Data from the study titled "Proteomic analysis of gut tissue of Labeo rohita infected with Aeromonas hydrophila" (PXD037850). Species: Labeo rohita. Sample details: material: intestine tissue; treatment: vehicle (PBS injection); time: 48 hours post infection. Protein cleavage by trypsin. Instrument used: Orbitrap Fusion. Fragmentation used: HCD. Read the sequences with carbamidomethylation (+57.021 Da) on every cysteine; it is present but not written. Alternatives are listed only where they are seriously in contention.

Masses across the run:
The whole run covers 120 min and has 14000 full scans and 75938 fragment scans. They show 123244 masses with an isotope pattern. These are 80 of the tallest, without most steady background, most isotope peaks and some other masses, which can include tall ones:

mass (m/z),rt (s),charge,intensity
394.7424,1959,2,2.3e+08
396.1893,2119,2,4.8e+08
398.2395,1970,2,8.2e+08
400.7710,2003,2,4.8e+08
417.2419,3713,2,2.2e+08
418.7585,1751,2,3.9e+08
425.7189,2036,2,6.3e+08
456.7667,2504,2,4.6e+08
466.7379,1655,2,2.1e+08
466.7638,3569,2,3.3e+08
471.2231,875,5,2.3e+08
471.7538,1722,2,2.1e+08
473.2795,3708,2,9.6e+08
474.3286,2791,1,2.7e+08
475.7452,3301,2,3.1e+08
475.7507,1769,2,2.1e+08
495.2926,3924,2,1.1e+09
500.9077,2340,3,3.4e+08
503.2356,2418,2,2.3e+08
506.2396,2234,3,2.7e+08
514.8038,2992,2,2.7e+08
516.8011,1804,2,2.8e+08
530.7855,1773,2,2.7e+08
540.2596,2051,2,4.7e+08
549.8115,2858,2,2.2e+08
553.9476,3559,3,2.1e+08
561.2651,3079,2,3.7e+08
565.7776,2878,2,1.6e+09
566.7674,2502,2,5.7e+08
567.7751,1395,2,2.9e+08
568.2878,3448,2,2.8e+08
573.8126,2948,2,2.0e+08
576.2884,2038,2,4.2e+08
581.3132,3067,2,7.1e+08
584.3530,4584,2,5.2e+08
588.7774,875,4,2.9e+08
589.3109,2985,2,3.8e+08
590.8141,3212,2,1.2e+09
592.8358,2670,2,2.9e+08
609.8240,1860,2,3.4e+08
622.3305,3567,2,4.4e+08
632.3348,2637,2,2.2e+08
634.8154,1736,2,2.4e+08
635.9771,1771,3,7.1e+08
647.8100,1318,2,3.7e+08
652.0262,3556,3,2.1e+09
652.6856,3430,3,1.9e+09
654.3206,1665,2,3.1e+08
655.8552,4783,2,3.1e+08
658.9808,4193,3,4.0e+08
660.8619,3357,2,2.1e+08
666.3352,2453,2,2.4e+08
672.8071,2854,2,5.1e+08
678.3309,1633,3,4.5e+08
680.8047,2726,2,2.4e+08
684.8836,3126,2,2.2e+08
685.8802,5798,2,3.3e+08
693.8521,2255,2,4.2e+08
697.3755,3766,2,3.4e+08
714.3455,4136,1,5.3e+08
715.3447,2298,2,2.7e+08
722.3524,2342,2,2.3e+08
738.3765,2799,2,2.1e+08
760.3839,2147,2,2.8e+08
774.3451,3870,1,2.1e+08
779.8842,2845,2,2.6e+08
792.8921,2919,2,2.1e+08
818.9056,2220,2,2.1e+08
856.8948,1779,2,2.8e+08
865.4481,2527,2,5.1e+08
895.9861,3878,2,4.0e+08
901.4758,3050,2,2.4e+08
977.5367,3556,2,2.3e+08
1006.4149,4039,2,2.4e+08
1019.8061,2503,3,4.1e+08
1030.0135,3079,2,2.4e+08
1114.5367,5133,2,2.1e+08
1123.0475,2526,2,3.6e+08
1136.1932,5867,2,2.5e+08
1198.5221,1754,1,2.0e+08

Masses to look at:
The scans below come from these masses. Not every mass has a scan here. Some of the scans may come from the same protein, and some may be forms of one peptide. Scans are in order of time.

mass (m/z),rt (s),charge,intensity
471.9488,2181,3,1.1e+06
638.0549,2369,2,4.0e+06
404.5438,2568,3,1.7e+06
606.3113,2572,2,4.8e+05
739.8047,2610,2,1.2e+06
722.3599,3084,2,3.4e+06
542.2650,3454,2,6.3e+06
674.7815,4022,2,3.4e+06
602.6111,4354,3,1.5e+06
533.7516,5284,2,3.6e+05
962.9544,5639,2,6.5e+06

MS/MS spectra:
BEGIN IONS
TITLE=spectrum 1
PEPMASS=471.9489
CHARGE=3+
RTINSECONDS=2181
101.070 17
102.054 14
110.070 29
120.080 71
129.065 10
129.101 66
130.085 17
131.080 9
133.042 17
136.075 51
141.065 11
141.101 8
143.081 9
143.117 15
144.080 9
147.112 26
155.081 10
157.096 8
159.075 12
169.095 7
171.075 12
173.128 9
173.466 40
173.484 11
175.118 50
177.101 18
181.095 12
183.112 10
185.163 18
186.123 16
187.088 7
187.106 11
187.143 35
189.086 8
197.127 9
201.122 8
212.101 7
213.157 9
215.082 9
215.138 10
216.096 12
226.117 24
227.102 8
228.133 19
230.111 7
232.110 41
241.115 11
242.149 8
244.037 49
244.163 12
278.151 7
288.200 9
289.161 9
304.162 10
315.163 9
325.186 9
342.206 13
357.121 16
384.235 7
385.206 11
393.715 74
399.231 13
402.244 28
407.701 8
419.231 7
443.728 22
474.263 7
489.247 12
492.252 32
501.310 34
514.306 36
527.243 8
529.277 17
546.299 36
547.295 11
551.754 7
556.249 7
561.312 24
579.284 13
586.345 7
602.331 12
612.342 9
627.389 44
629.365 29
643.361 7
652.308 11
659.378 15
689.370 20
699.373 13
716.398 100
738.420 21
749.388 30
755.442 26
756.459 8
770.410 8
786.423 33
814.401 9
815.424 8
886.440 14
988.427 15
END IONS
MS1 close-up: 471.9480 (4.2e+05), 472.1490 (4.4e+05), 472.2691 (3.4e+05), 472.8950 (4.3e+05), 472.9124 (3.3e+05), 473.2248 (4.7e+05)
Peptide matches:
#1 KNVGFIQLNRPK (0.99)
Protein: Enoyl-CoA hydratase, mitochondrial (H4Q32_009207, A0ABQ8M4J2)
Ions assigned:
- imm(Q), 101.070
- imm(F), 120.080
- y(1)-H2O, 129.101
- y(1)-NH3, 130.085
- y(1), 147.112
- b(2)-NH3, 226.117
- y(2), 244.163
- internal VGF, 304.162
- b(3)-NH3, 325.186
- b(3), 342.206
- internal LNR, 384.235
- b(4), 399.231
- y(4), 514.306
- b(5)-NH3, 529.277
- b(5), 546.299
- y(10)++, 586.345
- y(5), 627.389
- y(11)++, 643.361
- b(6), 659.378
- y(6)-NH3, 738.420
- y(6), 755.442
- b(7)-NH3, 770.410

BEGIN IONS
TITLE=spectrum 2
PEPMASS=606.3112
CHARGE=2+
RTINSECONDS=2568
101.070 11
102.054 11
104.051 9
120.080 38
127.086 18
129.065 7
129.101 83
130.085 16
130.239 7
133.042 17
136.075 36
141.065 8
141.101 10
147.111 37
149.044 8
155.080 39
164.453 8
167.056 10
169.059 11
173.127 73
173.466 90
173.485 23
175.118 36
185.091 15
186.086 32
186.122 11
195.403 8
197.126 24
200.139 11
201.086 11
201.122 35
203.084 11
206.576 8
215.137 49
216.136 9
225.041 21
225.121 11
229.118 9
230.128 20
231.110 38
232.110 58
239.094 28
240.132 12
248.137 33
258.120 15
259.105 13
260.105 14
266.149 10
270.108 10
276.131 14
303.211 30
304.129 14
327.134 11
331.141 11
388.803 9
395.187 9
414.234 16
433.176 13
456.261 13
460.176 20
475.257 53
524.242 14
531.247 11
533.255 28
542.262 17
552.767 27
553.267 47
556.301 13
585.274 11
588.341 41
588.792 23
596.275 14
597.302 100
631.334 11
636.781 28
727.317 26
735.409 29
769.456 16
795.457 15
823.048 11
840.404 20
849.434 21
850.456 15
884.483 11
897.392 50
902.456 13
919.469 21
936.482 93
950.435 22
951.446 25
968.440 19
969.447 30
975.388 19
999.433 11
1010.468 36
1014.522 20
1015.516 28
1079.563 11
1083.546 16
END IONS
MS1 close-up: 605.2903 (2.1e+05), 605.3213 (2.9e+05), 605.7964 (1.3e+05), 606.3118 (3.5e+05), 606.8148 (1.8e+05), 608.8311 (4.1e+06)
Peptide matches:
#1 QFSNFLGDRK (0.99)
Protein: glutathione transferase (ROHU_031798, A0A498LNA1)
Ions assigned:
- a(1), 101.070
- imm(F), 120.080
- y(1)-H2O, 129.101
- y(1)-NH3, 130.085
- y(1), 147.111
- a(2), 248.137
- b(2)-H2O, 258.120
- b(2)-NH3, 259.105
- b(2), 276.131
- y(2), 303.211
- b(4)-NH3, 460.176
- y(4), 475.257
- b(9)++, 533.255
- y(5), 588.341
- prec-H2O++, 597.302
- y(6), 735.409
- y(8), 936.482
- y(9), 1083.546

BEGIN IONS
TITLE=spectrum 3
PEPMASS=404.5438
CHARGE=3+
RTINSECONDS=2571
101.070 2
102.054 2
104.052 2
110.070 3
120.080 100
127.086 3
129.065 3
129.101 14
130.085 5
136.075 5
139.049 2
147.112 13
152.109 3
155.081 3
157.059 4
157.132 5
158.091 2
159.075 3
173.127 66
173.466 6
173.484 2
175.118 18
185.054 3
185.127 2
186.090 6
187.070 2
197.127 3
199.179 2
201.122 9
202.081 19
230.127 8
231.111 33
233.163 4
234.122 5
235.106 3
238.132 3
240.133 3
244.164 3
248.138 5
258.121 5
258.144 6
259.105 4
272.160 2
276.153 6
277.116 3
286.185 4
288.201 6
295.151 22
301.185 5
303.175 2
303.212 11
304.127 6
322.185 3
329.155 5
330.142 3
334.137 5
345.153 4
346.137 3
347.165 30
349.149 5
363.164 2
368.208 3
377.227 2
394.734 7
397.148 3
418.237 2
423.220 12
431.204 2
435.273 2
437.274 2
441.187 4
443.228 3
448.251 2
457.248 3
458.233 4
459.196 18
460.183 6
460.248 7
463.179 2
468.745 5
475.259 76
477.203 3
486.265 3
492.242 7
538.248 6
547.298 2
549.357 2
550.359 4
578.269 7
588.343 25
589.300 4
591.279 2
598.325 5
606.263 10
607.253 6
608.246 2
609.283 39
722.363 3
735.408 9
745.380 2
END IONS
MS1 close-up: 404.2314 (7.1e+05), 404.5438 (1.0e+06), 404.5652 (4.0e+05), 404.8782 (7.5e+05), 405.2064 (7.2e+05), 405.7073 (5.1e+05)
The same neutral mass as scan 2, in a different charge state and at about the same time. Recurring here: that scan's y(1), y(2), y(4), y(5) and y(6).
Peptide matches:
#1 QFSNFLGDRK (0.99)
Protein: glutathione transferase (ROHU_031798, A0A498LNA1)
Ions assigned:
- a(1), 101.070
- imm(F), 120.080
- y(1)-H2O, 129.101
- y(1)-NH3, 130.085
- y(1), 147.112
- y(2)++, 152.109
- internal SN, 202.081
- internal FS, 235.106
- y(4)++, 238.132
- a(2), 248.138
- b(2)-H2O, 258.121
- b(2)-NH3, 259.105
- y(2)-NH3, 286.185
- y(2), 303.212
- internal GDR, 329.155
- b(3)-H2O, 345.153
- b(3)-NH3, 346.137
- internal FSN, 349.149
- b(3), 363.164
- y(6)++, 368.208
- y(3), 418.237
- y(4)-H2O, 457.248
- y(4)-NH3, 458.233
- b(4)-H2O, 459.196
- b(4)-NH3, 460.183
- y(8)++, 468.745
- y(4), 475.259
- b(4), 477.203
- y(5), 588.343
- b(5)-H2O, 606.263
- b(5)-NH3, 607.253
- y(6), 735.408

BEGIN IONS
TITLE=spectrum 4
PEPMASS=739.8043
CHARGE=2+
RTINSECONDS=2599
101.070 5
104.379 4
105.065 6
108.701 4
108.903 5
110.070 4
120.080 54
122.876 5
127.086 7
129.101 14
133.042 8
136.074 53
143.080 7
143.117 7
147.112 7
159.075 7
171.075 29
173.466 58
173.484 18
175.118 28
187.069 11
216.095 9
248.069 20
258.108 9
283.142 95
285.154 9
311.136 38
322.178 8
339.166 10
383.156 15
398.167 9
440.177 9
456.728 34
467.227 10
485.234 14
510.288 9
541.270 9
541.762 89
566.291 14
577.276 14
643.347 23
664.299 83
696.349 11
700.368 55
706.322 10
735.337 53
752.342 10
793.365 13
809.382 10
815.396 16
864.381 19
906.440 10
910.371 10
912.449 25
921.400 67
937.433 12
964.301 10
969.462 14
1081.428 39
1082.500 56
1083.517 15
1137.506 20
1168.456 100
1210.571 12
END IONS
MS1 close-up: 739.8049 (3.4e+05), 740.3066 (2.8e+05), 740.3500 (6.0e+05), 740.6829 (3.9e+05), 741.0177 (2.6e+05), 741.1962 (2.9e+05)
Peptide matches:
#1 FYSCGEAPNYDR (0.99)
Protein: a variant or close relative of glutathione transferase (ROHU_031798, A0A498LNA1)
Ions assigned:
- imm(F), 120.080
- imm(C(cam)), 133.042
- imm(Y), 136.074
- internal GE-CO, 159.075
- y(1), 175.118
- internal GE, 187.069
- internal SC, 248.069
- internal GEA, 258.108
- a(2), 283.142
- b(2), 311.136
- b(3), 398.167
- y(5), 664.299
- y(6), 735.337
- y(7), 864.381
- y(8), 921.400
- y(9), 1081.428
- y(10), 1168.456

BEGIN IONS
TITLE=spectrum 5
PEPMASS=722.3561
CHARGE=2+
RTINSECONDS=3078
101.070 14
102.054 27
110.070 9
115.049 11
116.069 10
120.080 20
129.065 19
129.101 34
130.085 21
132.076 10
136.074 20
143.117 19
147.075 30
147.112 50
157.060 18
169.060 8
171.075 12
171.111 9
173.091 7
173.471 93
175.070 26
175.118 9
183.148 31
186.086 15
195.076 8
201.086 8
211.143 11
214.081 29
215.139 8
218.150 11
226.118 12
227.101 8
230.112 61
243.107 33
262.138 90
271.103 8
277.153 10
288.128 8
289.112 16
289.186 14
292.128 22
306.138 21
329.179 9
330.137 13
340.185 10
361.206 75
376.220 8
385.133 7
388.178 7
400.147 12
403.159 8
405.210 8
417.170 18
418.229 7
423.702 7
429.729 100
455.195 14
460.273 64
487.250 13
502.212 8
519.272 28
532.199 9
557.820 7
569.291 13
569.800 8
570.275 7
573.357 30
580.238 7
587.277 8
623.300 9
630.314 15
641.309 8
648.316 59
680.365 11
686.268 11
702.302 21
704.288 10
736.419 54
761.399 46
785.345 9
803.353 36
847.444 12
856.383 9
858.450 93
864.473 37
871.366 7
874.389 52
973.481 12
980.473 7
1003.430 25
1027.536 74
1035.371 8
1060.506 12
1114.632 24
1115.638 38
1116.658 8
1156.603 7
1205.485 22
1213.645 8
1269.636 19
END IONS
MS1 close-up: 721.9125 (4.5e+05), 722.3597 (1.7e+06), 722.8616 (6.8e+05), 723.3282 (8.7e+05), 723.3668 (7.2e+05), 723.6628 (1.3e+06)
Peptide matches:
#1 SSGGQYQYIVVDK (0.90)
Protein: Enoyl-CoA hydratase, mitochondrial (H4Q32_009207, A0ABQ8M4J2)
Ions assigned:
- imm(Q), 101.070
- y(1)-H2O, 129.101
- y(1)-NH3, 130.085
- imm(Y), 136.074
- a(2), 147.075
- y(1), 147.112
- b(2)-H2O, 157.060
- b(2), 175.070
- b(3)-H2O, 214.081
- internal GGQ, 243.107
- y(2), 262.138
- b(4)-H2O, 271.103
- b(4), 289.112
- internal SGGQ, 330.137
- y(3), 361.206
- internal YIV, 376.220
- b(5)-NH3, 400.147
- internal QYI, 405.210
- b(5), 417.170
- y(4), 460.273
- y(9)-H2O++, 569.291
- y(5), 573.357
- b(6), 580.238
- y(6), 736.419
- y(7)-NH3, 847.444
- y(7), 864.473
- y(8), 1027.536
- y(11), 1269.636

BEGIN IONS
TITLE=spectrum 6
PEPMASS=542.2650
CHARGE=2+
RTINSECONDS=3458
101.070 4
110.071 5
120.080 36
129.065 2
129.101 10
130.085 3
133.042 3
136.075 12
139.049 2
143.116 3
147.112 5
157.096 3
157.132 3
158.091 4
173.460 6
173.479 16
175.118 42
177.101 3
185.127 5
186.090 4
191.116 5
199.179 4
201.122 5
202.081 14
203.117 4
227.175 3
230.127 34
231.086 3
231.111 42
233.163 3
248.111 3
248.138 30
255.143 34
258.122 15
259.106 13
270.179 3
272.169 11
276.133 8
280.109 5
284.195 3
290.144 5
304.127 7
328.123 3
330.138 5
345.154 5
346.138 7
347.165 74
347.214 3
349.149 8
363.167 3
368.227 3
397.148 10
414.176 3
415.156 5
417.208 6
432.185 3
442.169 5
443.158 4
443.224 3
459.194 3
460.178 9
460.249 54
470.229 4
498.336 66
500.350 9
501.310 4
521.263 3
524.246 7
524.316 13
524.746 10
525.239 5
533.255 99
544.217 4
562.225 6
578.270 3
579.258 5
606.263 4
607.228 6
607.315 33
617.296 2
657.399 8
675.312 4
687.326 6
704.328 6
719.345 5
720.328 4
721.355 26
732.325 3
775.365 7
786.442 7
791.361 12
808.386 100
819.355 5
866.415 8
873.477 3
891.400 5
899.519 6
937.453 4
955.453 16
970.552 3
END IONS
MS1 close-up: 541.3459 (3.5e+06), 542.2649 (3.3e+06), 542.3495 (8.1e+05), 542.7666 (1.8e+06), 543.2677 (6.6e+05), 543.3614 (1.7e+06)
Against scan 2, this peptide measures about 128.09 Da lighter. Recurring here: scan 2's b(2). Shifted by that mass: scan 2's y(2) to 175.118 (y(1) here), y(4) to 347.165 (y(3) here), y(5) to 460.249 (y(4) here), y(6) to 607.315 (y(5) here), y(8) to 808.386 (y(7) here).
Peptide matches:
#1 QFSNFLGDR (0.99)
Protein: glutathione transferase (ROHU_031798, A0A498LNA1)
Ions assigned:
- a(1), 101.070
- imm(F), 120.080
- y(1)-NH3, 158.091
- y(1), 175.118
- internal SN, 202.081
- a(2), 248.138
- b(2)-H2O, 258.122
- b(2)-NH3, 259.106
- b(2), 276.133
- y(2), 290.144
- y(3)-NH3, 330.138
- b(3)-H2O, 345.154
- b(3)-NH3, 346.138
- y(3), 347.165
- internal FSN, 349.149
- b(3), 363.167
- y(4)-NH3, 443.224
- b(4)-H2O, 459.194
- b(4)-NH3, 460.178
- y(4), 460.249
- prec-H2O++, 533.255
- b(5)-H2O, 606.263
- y(5), 607.315
- y(6)-NH3, 704.328
- b(6)-H2O, 719.345
- b(6)-NH3, 720.328
- y(6), 721.355
- y(7)-NH3, 791.361
- y(7), 808.386
- b(8)-H2O, 891.400
- y(8)-H2O, 937.453
- y(8), 955.453

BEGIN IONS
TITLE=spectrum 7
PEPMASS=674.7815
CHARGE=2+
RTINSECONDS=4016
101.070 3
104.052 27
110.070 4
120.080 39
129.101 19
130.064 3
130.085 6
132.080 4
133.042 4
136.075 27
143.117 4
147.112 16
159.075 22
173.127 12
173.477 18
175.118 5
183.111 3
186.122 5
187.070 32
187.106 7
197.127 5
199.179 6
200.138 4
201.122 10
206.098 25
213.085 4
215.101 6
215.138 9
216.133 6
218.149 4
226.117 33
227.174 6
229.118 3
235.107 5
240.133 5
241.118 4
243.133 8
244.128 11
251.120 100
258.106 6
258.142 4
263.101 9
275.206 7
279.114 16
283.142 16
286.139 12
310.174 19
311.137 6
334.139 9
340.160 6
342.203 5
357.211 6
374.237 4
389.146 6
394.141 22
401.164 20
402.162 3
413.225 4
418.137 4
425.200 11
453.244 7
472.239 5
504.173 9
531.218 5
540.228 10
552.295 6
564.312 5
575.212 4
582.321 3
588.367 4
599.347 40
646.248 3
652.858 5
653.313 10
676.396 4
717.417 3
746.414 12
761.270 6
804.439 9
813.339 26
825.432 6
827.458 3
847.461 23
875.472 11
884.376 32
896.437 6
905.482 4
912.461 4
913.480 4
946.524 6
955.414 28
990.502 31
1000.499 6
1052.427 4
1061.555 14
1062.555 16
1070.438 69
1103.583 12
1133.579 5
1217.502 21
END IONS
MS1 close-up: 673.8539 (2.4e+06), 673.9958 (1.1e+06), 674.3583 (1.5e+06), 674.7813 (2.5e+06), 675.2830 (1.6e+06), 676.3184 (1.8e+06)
Peptide matches:
#1 MFDAACLDDYK (0.99)
Protein: glutathione transferase (ROHU_031798, A0A498LNA1)
Ions assigned:
- imm(M), 104.052
- imm(F), 120.080
- y(1)-H2O, 129.101
- y(1)-NH3, 130.085
- imm(C(cam)), 133.042
- imm(Y), 136.075
- y(1), 147.112
- internal LD-CO, 201.122
- internal LD, 229.118
- internal FD-CO, 235.107
- a(2), 251.120
- internal DAA, 258.106
- internal FD, 263.101
- b(2), 279.114
- y(2), 310.174
- internal FDA, 334.139
- internal CLD, 389.146
- b(3), 394.141
- internal DAAC, 418.137
- y(3), 425.200
- internal CLDD, 504.173
- y(4), 540.228
- y(5), 653.313
- y(6), 813.339
- y(7), 884.376
- y(8), 955.414
- y(9)-H2O, 1052.427
- y(9), 1070.438
- y(10), 1217.502
Another precursor seems to contribute: DAVDVTFPQNIK (2+), giving b(2) 187.070, b(3) 286.139, y(3) 374.237, b(4) 401.164, y(5) 599.347, y(6) 746.414, y(7) 847.461, y(8) 946.524, y(9) 1061.555

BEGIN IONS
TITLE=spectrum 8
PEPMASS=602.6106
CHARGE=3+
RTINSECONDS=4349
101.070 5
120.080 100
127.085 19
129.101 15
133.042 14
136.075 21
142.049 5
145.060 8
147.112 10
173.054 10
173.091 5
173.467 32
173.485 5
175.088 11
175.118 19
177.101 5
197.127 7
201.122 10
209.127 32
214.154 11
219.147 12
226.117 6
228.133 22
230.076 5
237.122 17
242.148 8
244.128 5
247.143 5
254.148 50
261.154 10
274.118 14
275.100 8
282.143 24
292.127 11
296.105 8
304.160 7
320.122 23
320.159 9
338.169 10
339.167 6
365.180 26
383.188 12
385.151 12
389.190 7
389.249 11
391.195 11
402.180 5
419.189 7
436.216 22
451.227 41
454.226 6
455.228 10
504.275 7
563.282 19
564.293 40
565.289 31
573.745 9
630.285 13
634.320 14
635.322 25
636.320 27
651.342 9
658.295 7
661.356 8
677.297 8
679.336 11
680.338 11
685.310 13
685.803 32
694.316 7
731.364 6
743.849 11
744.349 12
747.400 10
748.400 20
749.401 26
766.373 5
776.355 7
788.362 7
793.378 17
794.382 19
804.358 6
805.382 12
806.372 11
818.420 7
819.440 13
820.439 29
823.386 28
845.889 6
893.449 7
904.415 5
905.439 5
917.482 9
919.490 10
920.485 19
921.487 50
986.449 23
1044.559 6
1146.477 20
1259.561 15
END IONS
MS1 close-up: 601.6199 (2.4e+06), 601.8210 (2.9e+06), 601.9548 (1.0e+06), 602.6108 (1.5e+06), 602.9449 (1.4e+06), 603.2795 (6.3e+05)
Peptide matches:
#1 N[Deamidated]GFVQLCYGDFDKNK (0.99)
Protein: glutathione transferase (ROHU_031798, A0A498LNA1)
Ions assigned:
- imm(Q), 101.070
- imm(F), 120.080
- y(1)-H2O, 129.101
- imm(C(cam)), 133.042
- imm(Y), 136.075
- a(2), 145.060
- y(1), 147.112
- b(2), 173.054
- y(2)-NH3, 244.128
- y(2), 261.154
- a(3), 292.127
- b(3), 320.122
- y(3), 389.249
- a(4), 391.195
- internal QLC, 402.180
- b(4), 419.189
- y(4), 504.275
- y(9)++, 573.745
- y(10)++, 630.285
- y(5)-NH3, 634.320
- y(5), 651.342
- y(11)-H2O++, 685.310
- y(11)-NH3++, 685.803
- y(11)++, 694.316
- y(12)++, 743.849
- y(12)++ isotope, 744.349
- y(6), 766.373
- y(7)-H2O, 805.382
- y(7)-NH3, 806.372
- y(7), 823.386
- y(14)++, 845.889
- y(8), 986.449
- y(9), 1146.477
- y(10), 1259.561

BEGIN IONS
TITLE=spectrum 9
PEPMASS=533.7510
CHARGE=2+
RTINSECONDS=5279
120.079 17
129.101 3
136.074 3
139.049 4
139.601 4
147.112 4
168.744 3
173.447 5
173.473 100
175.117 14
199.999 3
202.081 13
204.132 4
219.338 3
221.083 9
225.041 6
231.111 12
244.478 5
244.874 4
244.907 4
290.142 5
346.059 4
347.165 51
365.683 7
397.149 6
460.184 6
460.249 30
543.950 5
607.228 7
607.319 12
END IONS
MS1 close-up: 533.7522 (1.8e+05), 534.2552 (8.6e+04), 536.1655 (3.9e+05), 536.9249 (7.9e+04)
Against scan 6, this peptide measures about 17.03 Da lighter. The peaks in common include that scan's y(1), y(2), y(3), y(4) and y(5).
Peptide matches:
#1 [Gln->pyro-Glu]-QFSNFLGDR (0.99)
Protein: glutathione transferase (ROHU_031798, A0A498LNA1)
Ions assigned:
- imm(F), 120.079
- y(1), 175.117
- internal SN, 202.081
- a(2), 231.111
- y(2), 290.142
- y(3), 347.165
- b(4), 460.184
- y(4), 460.249
- y(5), 607.319

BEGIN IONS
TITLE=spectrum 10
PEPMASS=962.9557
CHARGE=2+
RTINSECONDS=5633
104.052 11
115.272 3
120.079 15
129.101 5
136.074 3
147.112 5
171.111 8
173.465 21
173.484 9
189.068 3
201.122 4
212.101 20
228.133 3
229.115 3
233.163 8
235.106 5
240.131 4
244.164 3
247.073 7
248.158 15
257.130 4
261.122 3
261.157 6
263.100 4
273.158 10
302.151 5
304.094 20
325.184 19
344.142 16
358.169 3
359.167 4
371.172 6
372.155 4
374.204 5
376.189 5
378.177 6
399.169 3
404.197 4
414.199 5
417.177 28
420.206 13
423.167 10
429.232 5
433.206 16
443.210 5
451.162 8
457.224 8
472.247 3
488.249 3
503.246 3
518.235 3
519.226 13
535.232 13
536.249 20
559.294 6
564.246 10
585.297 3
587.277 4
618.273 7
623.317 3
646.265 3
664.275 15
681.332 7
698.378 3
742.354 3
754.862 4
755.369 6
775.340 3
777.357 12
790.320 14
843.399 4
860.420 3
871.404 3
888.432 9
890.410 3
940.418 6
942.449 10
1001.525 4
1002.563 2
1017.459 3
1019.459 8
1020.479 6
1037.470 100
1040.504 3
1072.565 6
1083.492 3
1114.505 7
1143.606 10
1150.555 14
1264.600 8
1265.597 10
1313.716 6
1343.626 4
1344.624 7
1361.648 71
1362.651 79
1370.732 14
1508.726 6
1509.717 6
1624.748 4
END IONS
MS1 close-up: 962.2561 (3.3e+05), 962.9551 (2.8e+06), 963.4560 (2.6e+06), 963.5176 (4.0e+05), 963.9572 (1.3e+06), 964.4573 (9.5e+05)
Peptide matches:
#1 LGMDFPNLPYLEDGDTK (0.99)
Protein: glutathione transferase (ROHU_031798, A0A498LNA1)
Ions assigned:
- imm(M), 104.052
- imm(F), 120.079
- y(1)-H2O, 129.101
- imm(Y), 136.074
- y(1), 147.112
- b(2), 171.111
- internal GM, 189.068
- internal PN, 212.101
- internal NL, 228.133
- internal DF-CO, 235.106
- internal MD, 247.073
- y(2), 248.158
- internal PY, 261.122
- internal DF, 263.100
- b(3), 302.151
- internal GMD, 304.094
- internal PNL, 325.184
- internal FPN, 359.167
- internal LPY, 374.204
- b(4)-H2O, 399.169
- b(4), 417.177
- y(4), 420.206
- internal GMDF, 451.162
- internal NLPY, 488.249
- internal PYLE, 503.246
- y(5), 535.232
- a(5), 536.249
- b(5), 564.246
- internal PNLPY, 585.297
- internal PYLED, 618.273
- y(6)-H2O, 646.265
- y(6), 664.275
- y(12)++, 681.332
- internal PNLPYL, 698.378
- y(13)++, 754.862
- y(13)++ isotope, 755.369
- b(7), 775.340
- y(7), 777.357
- b(8)-NH3, 871.404
- y(8), 940.418
- y(9)-H2O, 1019.459
- y(9), 1037.470
- y(10), 1150.555
- y(11), 1264.600
- y(11) isotope, 1265.597
- y(12)-NH3, 1344.624
- y(12), 1361.648
- y(12) isotope, 1362.651
- y(13), 1508.726
- y(13) isotope, 1509.717

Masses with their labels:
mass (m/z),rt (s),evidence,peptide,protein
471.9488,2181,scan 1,KNVGFIQLNRPK,"Enoyl-CoA hydratase, mitochondrial (A0ABQ8M4J2)"
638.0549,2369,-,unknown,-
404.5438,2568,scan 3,QFSNFLGDRK,glutathione transferase (A0A498LNA1)
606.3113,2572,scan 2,QFSNFLGDRK,glutathione transferase (A0A498LNA1)
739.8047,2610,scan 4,FYSCGEAPNYDR,a variant or close relative of glutathione transferase (A0A498LNA1)
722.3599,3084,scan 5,SSGGQYQYIVVDK,"Enoyl-CoA hydratase, mitochondrial (A0ABQ8M4J2)"
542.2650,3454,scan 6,QFSNFLGDR,glutathione transferase (A0A498LNA1)
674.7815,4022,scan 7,MFDAACLDDYK,glutathione transferase (A0A498LNA1)
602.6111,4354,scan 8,N[Deamidated]GFVQLCYGDFDKNK,glutathione transferase (A0A498LNA1)
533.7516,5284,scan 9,[Gln->pyro-Glu]-QFSNFLGDR,glutathione transferase (A0A498LNA1)
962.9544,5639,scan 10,LGMDFPNLPYLEDGDTK,glutathione transferase (A0A498LNA1)

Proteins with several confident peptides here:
- Scans 1 and 5: 2 peptides of Enoyl-CoA hydratase, mitochondrial (H4Q32_009207, A0ABQ8M4J2). These scans cover residues 29-41 and 46-57 of its 285 residues.
- Scans 2, 3, 4, 6, 7, 8, 9 and 10: 6 peptides of glutathione transferase (ROHU_031798, A0A498LNA1) or of its close relatives.